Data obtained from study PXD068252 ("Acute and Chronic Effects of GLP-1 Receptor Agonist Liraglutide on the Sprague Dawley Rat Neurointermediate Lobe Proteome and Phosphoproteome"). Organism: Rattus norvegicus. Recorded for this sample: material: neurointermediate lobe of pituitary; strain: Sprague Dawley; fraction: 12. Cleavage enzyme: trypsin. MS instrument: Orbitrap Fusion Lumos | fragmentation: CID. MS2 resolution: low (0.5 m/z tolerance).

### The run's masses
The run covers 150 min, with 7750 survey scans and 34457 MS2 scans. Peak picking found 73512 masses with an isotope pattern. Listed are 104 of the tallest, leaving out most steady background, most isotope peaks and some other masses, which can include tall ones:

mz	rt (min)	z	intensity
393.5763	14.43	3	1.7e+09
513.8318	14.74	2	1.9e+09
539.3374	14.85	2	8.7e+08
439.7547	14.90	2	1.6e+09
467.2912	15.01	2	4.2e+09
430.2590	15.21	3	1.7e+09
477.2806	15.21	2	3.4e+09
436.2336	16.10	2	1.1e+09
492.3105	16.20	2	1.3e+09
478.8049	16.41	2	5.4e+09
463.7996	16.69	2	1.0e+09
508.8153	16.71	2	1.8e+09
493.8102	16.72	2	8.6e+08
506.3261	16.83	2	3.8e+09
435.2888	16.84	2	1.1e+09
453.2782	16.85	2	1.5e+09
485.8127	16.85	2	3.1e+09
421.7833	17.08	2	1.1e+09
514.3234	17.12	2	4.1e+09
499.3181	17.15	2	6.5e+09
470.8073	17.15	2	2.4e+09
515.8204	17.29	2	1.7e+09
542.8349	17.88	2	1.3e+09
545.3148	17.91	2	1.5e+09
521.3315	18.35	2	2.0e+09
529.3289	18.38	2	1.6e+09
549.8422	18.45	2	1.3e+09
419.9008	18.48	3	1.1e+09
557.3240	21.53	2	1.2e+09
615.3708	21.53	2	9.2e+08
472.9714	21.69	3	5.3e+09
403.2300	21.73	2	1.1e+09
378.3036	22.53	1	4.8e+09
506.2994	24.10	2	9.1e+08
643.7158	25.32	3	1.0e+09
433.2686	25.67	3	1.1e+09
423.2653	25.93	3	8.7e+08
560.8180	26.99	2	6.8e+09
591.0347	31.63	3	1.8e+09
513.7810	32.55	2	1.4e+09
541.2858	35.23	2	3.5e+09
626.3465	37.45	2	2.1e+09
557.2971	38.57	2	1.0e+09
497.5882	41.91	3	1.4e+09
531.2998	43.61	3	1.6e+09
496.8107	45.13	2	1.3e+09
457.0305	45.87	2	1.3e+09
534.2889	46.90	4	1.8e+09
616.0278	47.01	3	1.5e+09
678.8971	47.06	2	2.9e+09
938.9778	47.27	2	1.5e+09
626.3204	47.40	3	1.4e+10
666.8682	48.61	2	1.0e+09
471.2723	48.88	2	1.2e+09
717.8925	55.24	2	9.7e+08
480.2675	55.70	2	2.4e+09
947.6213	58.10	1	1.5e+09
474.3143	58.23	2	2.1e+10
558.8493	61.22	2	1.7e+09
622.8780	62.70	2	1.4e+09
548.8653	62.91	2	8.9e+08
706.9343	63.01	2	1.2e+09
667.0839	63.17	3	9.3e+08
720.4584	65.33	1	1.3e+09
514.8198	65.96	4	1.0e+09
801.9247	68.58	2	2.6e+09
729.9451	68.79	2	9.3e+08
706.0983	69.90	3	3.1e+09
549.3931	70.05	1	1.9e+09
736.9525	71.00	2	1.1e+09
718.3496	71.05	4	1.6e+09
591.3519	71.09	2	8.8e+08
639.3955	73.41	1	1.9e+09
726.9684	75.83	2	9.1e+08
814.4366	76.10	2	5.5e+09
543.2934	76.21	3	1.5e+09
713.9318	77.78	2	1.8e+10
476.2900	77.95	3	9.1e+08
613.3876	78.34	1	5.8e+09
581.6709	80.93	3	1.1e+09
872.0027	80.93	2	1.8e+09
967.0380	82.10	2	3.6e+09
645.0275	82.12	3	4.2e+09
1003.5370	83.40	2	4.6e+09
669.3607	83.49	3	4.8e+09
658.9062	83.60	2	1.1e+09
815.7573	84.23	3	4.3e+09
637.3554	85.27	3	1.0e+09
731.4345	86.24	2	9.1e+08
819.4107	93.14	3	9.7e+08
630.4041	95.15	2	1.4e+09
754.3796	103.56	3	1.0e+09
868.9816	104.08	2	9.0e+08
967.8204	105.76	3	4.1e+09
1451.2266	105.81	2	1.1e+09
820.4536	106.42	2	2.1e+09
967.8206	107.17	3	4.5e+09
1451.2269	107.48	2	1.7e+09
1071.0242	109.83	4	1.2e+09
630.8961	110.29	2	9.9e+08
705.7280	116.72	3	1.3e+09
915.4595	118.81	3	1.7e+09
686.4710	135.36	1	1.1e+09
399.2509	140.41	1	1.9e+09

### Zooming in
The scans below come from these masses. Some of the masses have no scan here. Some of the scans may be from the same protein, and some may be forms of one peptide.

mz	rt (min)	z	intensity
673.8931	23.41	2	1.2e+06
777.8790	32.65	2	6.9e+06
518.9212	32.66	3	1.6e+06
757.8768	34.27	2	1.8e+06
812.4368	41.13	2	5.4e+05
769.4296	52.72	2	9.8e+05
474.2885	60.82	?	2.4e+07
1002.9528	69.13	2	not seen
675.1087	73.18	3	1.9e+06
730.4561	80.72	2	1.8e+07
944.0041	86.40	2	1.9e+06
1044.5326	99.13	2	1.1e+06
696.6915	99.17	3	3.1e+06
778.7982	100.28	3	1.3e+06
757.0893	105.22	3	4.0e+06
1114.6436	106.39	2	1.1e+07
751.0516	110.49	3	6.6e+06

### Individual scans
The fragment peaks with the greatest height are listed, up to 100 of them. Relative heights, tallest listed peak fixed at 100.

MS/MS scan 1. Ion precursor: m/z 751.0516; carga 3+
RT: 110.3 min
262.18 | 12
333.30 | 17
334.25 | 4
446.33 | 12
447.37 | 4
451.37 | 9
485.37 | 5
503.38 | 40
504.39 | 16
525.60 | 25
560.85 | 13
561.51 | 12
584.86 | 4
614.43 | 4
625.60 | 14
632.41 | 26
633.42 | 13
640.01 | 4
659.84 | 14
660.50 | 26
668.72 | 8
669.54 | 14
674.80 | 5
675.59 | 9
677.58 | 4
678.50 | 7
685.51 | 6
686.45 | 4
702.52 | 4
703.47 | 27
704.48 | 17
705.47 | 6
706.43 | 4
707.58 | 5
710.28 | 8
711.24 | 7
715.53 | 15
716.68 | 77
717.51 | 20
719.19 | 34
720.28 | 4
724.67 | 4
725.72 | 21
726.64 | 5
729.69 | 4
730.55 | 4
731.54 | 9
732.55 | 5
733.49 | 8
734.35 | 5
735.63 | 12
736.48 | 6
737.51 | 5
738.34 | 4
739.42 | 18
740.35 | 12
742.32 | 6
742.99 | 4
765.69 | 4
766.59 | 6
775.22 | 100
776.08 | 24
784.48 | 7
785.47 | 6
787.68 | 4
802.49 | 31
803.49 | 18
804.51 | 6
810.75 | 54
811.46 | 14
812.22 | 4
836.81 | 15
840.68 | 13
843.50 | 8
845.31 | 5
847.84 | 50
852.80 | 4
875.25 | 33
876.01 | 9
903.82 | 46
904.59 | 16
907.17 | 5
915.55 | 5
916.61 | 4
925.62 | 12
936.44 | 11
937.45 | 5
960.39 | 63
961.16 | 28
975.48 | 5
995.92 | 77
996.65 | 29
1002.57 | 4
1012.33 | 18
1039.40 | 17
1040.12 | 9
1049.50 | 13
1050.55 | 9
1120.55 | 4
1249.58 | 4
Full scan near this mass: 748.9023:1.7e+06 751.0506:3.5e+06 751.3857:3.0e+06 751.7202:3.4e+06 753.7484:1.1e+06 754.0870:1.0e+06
Fragment annotation: 262.18 y2, 333.30 y3, 446.33 y4, 503.38 y5, 632.41 y6, 703.47 y7, 802.49 y8, 915.55 y9, 1002.57 y10, 715.53 y14²⁺, 936.44 b6, 1049.50 b7, 1120.55 b8, 1249.58 b9, 625.60 b9²⁺, 725.72 b11²⁺, 775.22 b12²⁺, 810.75 b13²⁺, 875.25 b14²⁺, 903.82 b15²⁺, 960.39 b16²⁺, 995.92 b17²⁺, 1039.40 b18²⁺, 485.37 y5-H2O, 614.43 y6-H2O, 685.51 y7-H2O, 784.48 y8-H2O, 659.84 b10-H2O²⁺, 716.68 b11-H2O²⁺, 447.37 y4 13C, 504.39 y5 13C, 633.42 y6 13C, 803.49 y8 13C, 937.45 b6 13C, 1050.55 b7 13C
Possible peptides:
- (+304.21)-DTN(+0.98)GENIAESLVAEGLASR (leaning, 70%)
- (+304.21)-DTNGEN(+0.98)IAESLVAEGLASR (doubtful, 10%)
- anything else (doubtful, 20%)
These differ only in where the modification sits.

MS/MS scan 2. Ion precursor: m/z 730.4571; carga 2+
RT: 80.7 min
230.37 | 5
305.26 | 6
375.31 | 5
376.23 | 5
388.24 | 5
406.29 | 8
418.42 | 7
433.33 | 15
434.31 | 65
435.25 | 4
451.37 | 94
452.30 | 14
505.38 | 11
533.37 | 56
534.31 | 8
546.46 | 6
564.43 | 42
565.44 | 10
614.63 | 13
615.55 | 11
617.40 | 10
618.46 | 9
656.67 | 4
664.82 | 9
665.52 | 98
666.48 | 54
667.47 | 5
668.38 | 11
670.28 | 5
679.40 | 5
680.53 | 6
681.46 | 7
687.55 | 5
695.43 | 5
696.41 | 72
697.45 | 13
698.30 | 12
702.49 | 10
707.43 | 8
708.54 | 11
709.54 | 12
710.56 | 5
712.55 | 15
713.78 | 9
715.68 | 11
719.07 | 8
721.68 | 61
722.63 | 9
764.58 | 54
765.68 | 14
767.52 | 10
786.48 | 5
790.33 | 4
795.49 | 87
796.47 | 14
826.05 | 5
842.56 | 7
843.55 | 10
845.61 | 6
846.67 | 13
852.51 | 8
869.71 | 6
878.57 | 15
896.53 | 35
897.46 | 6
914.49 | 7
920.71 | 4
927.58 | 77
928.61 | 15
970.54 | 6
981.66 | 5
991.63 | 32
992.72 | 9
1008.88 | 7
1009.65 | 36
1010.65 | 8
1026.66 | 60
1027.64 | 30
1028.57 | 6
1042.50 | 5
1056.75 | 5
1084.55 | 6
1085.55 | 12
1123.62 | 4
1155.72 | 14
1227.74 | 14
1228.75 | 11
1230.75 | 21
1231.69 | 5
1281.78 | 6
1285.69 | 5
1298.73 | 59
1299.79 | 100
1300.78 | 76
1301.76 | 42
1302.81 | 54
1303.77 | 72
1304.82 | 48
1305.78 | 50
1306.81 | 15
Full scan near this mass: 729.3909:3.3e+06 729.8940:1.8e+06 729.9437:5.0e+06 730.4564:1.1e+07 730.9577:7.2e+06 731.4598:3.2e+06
Fragment annotation: 451.37 y1, 564.43 y2, 665.52 y3, 764.58 y4, 927.58 y5, 1026.66 y6, 434.31 b1, 533.37 b2, 696.41 b3, 795.49 b4, 896.53 b5, 1009.65 b6, 433.33 y1-H2O, 546.46 y2-H2O, 679.40 b3-NH3, 878.57 b5-H2O, 991.63 b6-H2O, 406.29 a1, 505.38 a2, 668.38 a3, 767.52 a4, 981.66 a6, 721.68 precursor-H2O²⁺, 435.25 b1 13C, 452.30 y1 13C, 534.31 b2 13C, 565.44 y2 13C, 666.48 y3 13C, 697.45 b3 13C, 765.68 y4 13C, 796.47 b4 13C, 897.46 b5 13C, 928.61 y5 13C, 992.72 b6-H2O 13C, 1010.65 b6 13C, 1027.64 y6 13C
Possible peptides:
- (+304.21)-EVYVTLK(+304.21) (confident, 98%)

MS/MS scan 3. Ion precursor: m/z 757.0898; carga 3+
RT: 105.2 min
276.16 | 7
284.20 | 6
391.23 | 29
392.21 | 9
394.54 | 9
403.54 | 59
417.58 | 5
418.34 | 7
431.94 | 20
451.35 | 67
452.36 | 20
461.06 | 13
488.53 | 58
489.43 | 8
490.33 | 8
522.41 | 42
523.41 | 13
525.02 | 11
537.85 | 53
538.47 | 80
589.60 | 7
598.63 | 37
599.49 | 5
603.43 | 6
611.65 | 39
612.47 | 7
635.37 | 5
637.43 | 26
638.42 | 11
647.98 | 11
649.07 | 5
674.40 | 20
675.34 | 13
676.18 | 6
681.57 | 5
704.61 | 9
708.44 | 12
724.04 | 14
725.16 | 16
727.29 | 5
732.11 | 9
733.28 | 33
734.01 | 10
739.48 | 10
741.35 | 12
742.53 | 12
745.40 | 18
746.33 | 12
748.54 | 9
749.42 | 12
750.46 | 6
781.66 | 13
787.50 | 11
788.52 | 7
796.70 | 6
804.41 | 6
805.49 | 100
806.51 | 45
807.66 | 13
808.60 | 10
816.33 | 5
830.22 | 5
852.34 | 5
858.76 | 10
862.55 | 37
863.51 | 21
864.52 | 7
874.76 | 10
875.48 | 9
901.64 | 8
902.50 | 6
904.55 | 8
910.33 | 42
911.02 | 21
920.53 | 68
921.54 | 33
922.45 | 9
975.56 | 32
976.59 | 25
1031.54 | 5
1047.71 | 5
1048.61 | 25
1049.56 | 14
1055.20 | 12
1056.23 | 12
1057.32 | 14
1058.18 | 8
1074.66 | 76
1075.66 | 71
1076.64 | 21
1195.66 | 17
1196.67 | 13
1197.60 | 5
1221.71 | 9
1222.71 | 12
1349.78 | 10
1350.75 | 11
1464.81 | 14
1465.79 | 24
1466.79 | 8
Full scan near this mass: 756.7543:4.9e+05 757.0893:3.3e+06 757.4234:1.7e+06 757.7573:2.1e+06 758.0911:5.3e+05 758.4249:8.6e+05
Fragment annotation: 451.35 y1, 522.41 y2, 637.43 y3, 708.44 y4, 805.49 y5, 403.54 y5²⁺, 920.53 y6, 1048.61 y7, 525.02 y7²⁺, 1195.66 y8, 598.63 y8²⁺, 647.98 y9²⁺, 704.61 y10²⁺, 418.34 b1, 635.37 b3, 749.42 b5, 862.55 b6, 975.56 b7, 488.53 b7²⁺, 1074.66 b8, 537.85 b8²⁺, 1221.71 b9, 611.65 b9²⁺, 1349.78 b10, 1464.81 b11, 733.28 b11²⁺, 781.66 b12²⁺, 874.76 b14²⁺, 910.33 b15²⁺, 787.50 y5-H2O, 1031.54 y7-NH3, 674.40 b4-H2O, 724.04 b11-H2O²⁺, 452.36 y1 13C, 523.41 y2 13C, 638.42 y3 13C, 750.46 b5 13C, 806.51 y5 13C, 863.51 b6 13C, 921.54 y6 13C, 976.59 b7 13C, 1049.56 y7 13C, 1196.67 y8 13C
Possible peptides:
- (+304.21)-LGC(+57.02)GGILVFQDPADAK(+304.21) (confident, 99%)

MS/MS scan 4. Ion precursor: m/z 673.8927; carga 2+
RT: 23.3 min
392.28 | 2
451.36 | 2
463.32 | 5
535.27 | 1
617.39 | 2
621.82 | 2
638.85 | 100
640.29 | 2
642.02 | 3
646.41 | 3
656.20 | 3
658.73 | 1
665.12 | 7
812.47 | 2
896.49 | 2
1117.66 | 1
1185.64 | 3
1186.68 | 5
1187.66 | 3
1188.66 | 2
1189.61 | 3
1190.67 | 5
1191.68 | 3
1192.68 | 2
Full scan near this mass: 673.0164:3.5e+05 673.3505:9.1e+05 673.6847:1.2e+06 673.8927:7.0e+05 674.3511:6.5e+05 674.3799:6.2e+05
Fragment annotation: 392.28 b1, 896.49 b7, 665.12 precursor-H2O²⁺
Possible peptides:
- (+304.21)-SSGSSSVK(+304.21) (fairly confident, 90%)

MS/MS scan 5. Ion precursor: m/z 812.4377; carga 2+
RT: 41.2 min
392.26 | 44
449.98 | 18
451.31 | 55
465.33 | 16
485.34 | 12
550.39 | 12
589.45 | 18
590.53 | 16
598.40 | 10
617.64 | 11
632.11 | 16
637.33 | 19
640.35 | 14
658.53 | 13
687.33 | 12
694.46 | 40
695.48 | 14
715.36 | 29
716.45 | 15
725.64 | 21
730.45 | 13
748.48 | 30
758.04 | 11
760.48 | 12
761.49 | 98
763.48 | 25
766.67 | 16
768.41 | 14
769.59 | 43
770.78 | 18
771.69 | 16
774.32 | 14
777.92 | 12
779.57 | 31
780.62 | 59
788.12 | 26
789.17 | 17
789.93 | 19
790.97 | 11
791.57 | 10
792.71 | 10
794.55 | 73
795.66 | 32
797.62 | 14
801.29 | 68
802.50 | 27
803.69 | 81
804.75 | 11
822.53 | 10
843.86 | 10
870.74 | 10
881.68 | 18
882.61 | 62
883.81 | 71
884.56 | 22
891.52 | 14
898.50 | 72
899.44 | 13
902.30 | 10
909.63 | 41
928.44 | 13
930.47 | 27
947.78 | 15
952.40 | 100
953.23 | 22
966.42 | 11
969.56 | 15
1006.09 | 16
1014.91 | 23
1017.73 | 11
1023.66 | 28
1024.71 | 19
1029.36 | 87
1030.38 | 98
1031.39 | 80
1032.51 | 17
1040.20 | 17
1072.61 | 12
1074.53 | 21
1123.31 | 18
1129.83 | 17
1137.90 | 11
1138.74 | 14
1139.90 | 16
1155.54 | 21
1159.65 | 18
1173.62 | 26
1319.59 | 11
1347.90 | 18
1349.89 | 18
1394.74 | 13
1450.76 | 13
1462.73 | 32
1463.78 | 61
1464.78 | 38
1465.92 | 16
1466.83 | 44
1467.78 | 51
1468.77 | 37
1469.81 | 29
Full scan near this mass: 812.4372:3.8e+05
Fragment annotation: 451.31 y1, 550.39 y2, 637.33 y3, 694.46 y4, 822.53 y5, 909.63 y6, 1072.61 y7, 1159.65 y8, 465.33 b1, 715.36 b3, 930.47 b5, 1074.53 b7, 1173.62 b8, 1155.54 b8-H2O, 687.33 a3, 803.69 precursor-H2O²⁺, 695.48 y4 13C, 716.45 b3 13C
Possible peptides:
- (+304.21)-C(+57.02)SYSQGSVK(+304.21) (fairly confident, 90%)

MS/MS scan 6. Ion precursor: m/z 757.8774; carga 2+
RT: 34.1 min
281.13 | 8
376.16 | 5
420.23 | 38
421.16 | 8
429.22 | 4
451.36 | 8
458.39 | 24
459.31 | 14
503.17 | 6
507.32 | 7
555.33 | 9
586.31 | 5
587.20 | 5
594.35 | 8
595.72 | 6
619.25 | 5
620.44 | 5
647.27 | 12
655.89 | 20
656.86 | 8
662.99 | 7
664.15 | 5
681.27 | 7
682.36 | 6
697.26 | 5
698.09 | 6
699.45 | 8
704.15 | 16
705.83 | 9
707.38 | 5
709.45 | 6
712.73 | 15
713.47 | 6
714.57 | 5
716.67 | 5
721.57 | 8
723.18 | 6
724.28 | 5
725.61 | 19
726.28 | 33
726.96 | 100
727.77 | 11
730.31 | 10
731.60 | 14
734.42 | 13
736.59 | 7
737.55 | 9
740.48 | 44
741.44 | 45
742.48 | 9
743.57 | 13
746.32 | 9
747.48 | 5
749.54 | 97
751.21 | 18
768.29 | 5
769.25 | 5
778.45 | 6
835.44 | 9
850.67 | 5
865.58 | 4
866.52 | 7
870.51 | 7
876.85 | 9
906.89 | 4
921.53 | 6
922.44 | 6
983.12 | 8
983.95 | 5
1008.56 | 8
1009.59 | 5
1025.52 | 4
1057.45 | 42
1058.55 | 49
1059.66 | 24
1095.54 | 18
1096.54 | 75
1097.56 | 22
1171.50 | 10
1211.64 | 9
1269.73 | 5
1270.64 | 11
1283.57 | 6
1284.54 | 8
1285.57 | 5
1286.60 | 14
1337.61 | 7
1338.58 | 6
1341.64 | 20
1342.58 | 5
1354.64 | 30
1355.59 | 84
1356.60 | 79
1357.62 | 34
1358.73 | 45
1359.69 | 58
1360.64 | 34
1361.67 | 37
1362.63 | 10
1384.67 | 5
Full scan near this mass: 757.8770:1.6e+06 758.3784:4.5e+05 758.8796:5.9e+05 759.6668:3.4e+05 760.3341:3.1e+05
Fragment annotation: 458.39 y4, 921.53 y8, 1008.56 y9, 1095.54 y10, 420.23 b1, 507.32 b2, 594.35 b3, 681.27 b4, 768.29 b5, 1057.45 b7, 1269.73 b9, 730.31 y6-NH3, 421.16 b1 13C, 1009.59 y9 13C
Possible peptides:
- (+304.21)-DSSSSC(+57.02)EIVAR (fairly confident, 90%)

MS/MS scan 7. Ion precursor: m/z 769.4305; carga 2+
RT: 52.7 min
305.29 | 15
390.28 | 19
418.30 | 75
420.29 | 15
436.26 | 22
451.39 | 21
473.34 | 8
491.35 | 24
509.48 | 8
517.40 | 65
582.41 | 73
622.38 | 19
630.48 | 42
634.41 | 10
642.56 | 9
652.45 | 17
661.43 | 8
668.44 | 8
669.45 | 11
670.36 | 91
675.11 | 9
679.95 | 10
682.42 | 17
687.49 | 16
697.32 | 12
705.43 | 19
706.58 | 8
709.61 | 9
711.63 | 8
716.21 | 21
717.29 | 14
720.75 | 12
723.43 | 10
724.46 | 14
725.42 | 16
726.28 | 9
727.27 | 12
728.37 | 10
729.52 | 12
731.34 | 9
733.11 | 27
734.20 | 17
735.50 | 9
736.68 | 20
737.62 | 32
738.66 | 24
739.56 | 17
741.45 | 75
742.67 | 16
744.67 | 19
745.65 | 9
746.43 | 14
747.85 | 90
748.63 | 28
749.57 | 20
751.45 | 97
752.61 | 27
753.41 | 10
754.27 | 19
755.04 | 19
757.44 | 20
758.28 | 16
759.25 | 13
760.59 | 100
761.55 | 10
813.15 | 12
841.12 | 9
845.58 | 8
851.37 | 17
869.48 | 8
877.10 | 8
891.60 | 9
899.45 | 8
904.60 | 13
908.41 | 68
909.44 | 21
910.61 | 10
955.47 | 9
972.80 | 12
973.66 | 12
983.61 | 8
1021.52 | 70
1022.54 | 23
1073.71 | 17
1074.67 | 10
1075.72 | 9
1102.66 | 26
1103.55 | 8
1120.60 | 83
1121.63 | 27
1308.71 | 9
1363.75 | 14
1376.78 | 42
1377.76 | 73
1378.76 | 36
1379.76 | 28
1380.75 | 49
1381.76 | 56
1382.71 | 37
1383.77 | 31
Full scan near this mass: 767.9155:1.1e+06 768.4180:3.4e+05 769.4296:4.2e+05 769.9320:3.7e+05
Fragment annotation: 436.26 y4, 851.37 y8, 908.41 y9, 1021.52 y10, 1120.60 y11, 418.30 b1, 517.40 b2, 630.48 b3, 687.49 b4, 845.58 b6, 1102.66 b8, 1363.75 b11, 669.45 b4-H2O, 390.28 a1, 760.59 precursor-H2O²⁺, 909.44 y9 13C, 1022.54 y10 13C, 1121.63 y11 13C
Possible peptides:
- (+304.21)-LVIGGTQESSSR (confident, 99%)

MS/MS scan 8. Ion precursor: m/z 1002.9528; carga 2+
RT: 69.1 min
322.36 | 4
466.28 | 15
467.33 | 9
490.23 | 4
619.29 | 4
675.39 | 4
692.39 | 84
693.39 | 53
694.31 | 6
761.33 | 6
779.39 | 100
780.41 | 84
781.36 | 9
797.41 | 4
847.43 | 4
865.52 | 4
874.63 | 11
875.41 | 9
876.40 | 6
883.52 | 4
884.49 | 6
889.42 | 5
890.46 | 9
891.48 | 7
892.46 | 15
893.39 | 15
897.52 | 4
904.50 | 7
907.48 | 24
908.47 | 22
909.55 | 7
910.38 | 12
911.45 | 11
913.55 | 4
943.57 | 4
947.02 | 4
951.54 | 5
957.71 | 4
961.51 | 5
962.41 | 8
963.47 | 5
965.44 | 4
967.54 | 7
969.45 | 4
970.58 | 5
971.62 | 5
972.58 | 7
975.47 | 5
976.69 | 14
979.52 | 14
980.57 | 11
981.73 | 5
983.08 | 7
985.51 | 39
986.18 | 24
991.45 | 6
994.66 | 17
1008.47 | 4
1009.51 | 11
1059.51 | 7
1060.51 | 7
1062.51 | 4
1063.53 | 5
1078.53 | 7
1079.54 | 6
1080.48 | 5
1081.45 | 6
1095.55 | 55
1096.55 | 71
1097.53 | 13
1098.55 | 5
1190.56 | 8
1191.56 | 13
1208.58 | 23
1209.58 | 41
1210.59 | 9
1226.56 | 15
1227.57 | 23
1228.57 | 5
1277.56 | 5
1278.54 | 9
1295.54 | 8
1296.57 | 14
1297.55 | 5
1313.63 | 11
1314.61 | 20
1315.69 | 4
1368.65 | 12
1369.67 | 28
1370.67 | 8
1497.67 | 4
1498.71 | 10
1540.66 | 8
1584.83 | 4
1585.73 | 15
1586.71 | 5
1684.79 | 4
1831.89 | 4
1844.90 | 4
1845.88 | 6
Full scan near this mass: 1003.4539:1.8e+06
Fragment annotation: 322.36 y2, 466.28 y4, 692.39 y6, 779.39 y7, 907.48 y8, 1008.47 y9, 1095.55 y10, 1208.58 y11, 1368.65 y12, 1497.67 y13, 1584.83 y14, 874.63 y15²⁺, 797.41 b7, 910.38 b8, 1098.55 b10, 1226.56 b11, 1313.63 b12, 675.39 y6-NH3, 761.33 y7-H2O, 889.42 y8-H2O, 890.46 y8-NH3, 991.45 y9-NH3, 1078.53 y10-NH3, 1190.56 y11-H2O, 1191.56 y11-NH3, 490.23 b5-H2O, 619.29 b6-H2O, 892.46 b8-H2O, 979.52 b9-H2O, 1209.58 b11-NH3, 1295.54 b12-H2O, 1296.57 b12-NH3, 969.45 a9, 1079.54 y10-NH3 13C, 1210.59 b11-NH3 13C, 1297.55 b12-NH3 13C
Possible peptides:
- LGSYSEC(+57.02)LSTQSPEGSFR (confident, 99%)

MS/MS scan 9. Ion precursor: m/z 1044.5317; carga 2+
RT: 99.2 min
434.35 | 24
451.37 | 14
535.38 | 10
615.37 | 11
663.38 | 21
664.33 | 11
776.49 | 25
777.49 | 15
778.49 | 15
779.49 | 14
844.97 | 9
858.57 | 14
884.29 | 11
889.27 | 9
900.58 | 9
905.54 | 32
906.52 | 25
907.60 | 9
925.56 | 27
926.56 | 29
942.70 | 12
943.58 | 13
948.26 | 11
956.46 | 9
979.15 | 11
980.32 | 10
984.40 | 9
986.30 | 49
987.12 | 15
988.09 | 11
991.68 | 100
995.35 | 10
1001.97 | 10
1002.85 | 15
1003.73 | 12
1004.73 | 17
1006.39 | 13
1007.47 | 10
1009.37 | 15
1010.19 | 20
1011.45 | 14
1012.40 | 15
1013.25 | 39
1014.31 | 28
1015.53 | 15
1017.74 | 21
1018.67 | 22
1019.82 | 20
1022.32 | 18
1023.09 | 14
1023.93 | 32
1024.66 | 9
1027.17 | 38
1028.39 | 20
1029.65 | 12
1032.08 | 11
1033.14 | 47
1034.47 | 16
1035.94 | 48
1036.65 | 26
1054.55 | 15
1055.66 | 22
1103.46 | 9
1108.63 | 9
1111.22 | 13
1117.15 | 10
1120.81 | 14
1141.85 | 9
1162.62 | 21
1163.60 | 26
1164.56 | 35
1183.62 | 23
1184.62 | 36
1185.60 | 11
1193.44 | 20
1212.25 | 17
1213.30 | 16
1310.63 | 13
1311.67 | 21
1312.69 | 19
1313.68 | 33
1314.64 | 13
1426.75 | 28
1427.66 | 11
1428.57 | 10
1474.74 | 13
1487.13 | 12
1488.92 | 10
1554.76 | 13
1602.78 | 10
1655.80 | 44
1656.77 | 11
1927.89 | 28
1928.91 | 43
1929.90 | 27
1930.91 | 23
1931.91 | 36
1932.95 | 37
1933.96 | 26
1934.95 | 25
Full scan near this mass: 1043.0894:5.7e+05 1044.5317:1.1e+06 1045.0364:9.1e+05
Fragment annotation: 615.37 y5, 778.49 y6, 925.56 y7, 1054.55 y8, 1183.62 y9, 434.35 b1, 535.38 b2, 663.38 b3, 776.49 b4, 905.54 b5, 1034.47 b6, 1163.60 b7, 1310.63 b8, 1035.94 precursor-H2O²⁺, 664.33 b3 13C, 777.49 b4 13C
Possible peptides:
- (+304.21)-ETQLEEEFYQQALR (fairly confident, 90%)

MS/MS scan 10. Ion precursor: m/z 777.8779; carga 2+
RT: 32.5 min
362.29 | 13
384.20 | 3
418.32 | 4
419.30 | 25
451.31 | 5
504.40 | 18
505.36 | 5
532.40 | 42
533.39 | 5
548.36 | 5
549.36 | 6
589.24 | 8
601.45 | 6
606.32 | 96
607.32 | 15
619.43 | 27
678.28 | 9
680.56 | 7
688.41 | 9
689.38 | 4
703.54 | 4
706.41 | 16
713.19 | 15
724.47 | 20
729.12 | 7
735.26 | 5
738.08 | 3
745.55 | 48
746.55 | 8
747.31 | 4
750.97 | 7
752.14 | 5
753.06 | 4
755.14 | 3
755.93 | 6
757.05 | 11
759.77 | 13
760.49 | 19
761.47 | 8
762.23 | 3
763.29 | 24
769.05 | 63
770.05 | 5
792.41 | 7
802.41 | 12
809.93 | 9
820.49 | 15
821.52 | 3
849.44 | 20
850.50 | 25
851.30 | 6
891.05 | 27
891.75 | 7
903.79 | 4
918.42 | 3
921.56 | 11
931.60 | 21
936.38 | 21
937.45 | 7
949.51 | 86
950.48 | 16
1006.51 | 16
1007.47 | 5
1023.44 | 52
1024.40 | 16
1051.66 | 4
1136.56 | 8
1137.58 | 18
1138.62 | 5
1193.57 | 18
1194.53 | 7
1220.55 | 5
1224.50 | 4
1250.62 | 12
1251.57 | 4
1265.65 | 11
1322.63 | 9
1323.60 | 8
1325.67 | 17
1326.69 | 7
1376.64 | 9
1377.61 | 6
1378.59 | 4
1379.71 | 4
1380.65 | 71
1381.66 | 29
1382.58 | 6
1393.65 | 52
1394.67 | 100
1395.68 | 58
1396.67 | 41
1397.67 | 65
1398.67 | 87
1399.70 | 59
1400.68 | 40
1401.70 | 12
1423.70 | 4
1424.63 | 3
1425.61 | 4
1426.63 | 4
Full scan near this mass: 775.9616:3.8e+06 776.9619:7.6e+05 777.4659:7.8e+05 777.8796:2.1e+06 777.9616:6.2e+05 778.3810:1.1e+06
Fragment annotation: 418.32 y3, 549.36 y4, 606.32 y5, 735.26 y6, 792.41 y7, 849.44 y8, 936.38 y9, 1023.44 y10, 1136.56 y11, 1193.57 y12, 362.29 b1, 419.30 b2, 532.40 b3, 619.43 b4, 706.41 b5, 820.49 b7, 949.51 b8, 1006.51 b9, 1137.58 b10, 1265.65 b11, 1380.65 b12, 589.24 y5-NH3, 918.42 y9-H2O, 601.45 b4-H2O, 688.41 b5-H2O, 802.41 b7-H2O, 931.60 b8-H2O, 504.40 a3, 921.56 a8, 769.05 precursor-H2O²⁺, 533.39 b3 13C, 607.32 y5 13C, 821.52 b7 13C, 937.45 y9 13C, 950.48 b8 13C, 1007.47 b9 13C, 1024.40 y10 13C, 1138.62 b10 13C, 1194.53 y12 13C, 1381.66 b12 13C
Possible peptides:
- (+304.21)-GGISSGGEGMQDR (confident, 99%)

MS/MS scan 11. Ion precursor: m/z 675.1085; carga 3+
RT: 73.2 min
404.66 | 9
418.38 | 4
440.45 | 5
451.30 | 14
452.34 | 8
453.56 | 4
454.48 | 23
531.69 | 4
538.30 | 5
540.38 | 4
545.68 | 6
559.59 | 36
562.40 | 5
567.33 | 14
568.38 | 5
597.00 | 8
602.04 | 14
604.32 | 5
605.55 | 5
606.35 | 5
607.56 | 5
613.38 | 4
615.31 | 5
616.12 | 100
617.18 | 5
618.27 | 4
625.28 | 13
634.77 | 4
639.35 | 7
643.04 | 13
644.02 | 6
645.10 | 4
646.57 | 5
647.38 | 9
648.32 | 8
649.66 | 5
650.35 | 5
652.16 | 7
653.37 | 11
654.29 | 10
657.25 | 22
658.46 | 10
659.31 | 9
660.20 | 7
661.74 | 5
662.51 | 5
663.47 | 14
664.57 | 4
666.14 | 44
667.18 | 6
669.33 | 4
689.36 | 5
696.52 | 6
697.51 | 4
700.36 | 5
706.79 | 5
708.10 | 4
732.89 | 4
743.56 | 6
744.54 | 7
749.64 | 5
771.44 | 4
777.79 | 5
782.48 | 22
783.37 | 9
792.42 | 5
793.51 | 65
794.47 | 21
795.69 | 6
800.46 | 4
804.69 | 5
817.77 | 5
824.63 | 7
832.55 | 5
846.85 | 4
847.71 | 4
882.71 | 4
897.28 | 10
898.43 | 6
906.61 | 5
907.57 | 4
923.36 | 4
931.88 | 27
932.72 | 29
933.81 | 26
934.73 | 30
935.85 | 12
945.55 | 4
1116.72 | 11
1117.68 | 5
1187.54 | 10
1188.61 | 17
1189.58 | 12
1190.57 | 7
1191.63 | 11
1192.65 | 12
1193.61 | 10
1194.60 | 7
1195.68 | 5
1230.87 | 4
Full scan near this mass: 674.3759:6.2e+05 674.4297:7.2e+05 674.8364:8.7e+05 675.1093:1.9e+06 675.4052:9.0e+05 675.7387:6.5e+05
Fragment annotation: 451.30 y1, 538.30 y2, 625.28 y3, 696.52 y4, 793.51 y5, 906.61 y6, 1116.72 y8, 559.59 b5²⁺, 1230.87 b6, 616.12 b6²⁺, 794.47 y5 13C
Possible peptides:
- (+304.21)-AK(+304.21)VPLIPASSK(+304.21) (confident, 99%)

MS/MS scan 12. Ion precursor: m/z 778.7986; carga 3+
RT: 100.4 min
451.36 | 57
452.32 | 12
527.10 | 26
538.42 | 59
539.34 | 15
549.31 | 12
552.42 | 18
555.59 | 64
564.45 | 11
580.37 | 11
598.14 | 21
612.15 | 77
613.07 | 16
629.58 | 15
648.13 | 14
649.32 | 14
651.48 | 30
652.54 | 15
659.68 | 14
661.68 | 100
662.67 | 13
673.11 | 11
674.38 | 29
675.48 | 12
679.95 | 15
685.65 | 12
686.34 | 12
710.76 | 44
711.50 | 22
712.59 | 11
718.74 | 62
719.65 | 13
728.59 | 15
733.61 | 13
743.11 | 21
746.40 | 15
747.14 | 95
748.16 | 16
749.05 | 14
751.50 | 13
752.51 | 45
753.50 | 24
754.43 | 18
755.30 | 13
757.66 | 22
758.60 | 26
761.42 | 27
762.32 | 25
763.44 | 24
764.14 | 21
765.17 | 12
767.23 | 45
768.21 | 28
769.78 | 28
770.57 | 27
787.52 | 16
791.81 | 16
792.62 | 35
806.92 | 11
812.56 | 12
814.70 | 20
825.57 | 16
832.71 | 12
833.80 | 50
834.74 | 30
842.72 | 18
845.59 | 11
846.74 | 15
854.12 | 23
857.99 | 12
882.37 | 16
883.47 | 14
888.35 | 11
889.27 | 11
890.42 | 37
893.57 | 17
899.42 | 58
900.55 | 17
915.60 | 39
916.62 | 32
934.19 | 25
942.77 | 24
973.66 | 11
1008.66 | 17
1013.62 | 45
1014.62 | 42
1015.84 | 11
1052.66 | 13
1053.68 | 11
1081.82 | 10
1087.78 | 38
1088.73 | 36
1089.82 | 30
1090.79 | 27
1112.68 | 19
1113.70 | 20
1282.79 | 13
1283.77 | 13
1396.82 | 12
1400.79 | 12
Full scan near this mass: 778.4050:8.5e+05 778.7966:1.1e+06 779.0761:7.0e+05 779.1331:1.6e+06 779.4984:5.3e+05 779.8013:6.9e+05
Fragment annotation: 451.36 y1, 538.42 y2, 651.48 y3, 752.51 y4, 1013.62 y6, 1112.68 y7, 1282.79 y9, 710.76 y10²⁺, 674.38 b5, 787.52 b6, 915.60 b7, 1052.66 b8, 527.10 b8²⁺, 555.59 b9²⁺, 612.15 b10²⁺, 661.68 b11²⁺, 718.74 b12²⁺, 842.72 b14²⁺, 899.42 b15²⁺ or y5, 942.77 b16²⁺ or y15-H2O²⁺, 452.32 y1 13C, 539.34 y2 13C, 652.54 y3 13C, 675.48 b5 13C, 753.50 y4 13C, 1053.68 b8 13C, 1283.77 y9 13C
Possible peptides:
- (+304.21)-GAGALLQHGLVNFTLSK(+304.21) (confident, 99%)

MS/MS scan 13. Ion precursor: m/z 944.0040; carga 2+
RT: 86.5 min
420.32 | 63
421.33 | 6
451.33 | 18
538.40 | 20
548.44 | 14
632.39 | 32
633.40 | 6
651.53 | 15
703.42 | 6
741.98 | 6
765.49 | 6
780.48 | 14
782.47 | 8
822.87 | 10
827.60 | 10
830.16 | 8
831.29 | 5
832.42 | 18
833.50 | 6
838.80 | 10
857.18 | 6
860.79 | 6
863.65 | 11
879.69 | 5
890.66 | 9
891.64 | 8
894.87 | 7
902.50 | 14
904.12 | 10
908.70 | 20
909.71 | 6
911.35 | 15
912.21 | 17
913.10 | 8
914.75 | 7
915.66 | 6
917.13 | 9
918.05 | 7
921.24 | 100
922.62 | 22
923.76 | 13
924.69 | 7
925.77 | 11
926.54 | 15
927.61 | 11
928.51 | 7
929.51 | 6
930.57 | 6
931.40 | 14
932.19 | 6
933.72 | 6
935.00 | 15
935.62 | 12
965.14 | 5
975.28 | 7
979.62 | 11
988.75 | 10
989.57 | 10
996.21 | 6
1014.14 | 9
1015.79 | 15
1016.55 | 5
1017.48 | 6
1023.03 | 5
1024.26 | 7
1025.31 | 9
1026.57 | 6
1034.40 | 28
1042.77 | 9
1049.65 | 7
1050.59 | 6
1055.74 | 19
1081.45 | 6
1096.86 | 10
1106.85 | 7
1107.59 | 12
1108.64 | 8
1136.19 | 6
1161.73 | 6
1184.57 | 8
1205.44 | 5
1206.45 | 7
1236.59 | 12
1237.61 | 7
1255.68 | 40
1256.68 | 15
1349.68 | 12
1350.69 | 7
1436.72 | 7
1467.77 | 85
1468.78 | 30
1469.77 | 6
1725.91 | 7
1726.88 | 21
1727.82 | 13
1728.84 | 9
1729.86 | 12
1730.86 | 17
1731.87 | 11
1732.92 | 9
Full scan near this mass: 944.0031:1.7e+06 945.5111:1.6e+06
Fragment annotation: 451.33 y1, 538.40 y2, 651.53 y3, 780.48 y4, 908.70 y5, 1055.74 y6, 1184.57 y7, 1255.68 y8, 1467.77 y10, 420.32 b1, 632.39 b3, 703.42 b4, 832.42 b5, 979.62 b6, 1107.59 b7, 1236.59 b8, 1349.68 b9, 1436.72 b10, 935.00 precursor-H2O²⁺, 421.33 b1 13C, 833.50 b5 13C, 909.71 y5 13C, 1108.64 b7 13C, 1237.61 b8 13C, 1256.68 y8 13C, 1350.69 b9 13C, 1468.78 y10 13C
Possible peptides:
- (+304.21)-DPDAEFQELSK(+304.21) (confident, 99%)

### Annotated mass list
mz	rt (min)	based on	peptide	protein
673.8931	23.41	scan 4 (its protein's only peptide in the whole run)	(+304.21)-SSGSSSVK(+304.21)	Krt1 (or a close relative), a contaminant (rests on one peptide)
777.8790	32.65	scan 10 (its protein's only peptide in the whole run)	(+304.21)-GGISSGGEGMQDR	Akap8 (rests on one peptide)
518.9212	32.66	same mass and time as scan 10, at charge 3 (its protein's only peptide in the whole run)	(+304.21)-GGISSGGEGMQDR	Akap8 (rests on one peptide)
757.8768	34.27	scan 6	(+304.21)-DSSSSC(+57.02)EIVAR	Oacyl
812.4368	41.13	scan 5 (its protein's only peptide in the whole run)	(+304.21)-C(+57.02)SYSQGSVK(+304.21)	Ubr7 (rests on one peptide)
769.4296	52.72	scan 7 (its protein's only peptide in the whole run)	(+304.21)-LVIGGTQESSSR	Ppp1r18 (rests on one peptide)
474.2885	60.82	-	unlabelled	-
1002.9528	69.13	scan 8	LGSYSEC(+57.02)LSTQSPEGSFR	Oacyl
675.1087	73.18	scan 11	(+304.21)-AK(+304.21)VPLIPASSK(+304.21)	Cc2d1a
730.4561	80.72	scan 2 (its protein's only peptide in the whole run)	(+304.21)-EVYVTLK(+304.21)	Th (rests on one peptide)
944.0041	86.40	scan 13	(+304.21)-DPDAEFQELSK(+304.21)	KIAA1671 homolog (A0A0G2JZ88)
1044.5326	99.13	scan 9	(+304.21)-ETQLEEEFYQQALR	Sars2
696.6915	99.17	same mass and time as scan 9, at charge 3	(+304.21)-ETQLEEEFYQQALR	Sars2
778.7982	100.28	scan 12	(+304.21)-GAGALLQHGLVNFTLSK(+304.21)	Sars2
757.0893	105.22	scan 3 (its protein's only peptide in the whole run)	(+304.21)-LGC(+57.02)GGILVFQDPADAK(+304.21)	Parp10 (rests on one peptide)
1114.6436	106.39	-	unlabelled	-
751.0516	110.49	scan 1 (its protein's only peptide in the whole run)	(+304.21)-DTN(+0.98)GENIAESLVAEGLASR (site uncertain)	Snd1 (rests on one peptide)

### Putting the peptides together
- Scans 6 and 8: 2 peptides of RCG46764, isoform CRA_b (Oacyl, A6IXQ7). These scans cover residues 69-86 and 143-153 of its 676 residues.
- Scans 9 and 12: 2 peptides of Serine--tRNA ligase, mitochondrial (Sars2, D3ZM09). These scans cover residues 156-169 and 233-249 of its 518 residues.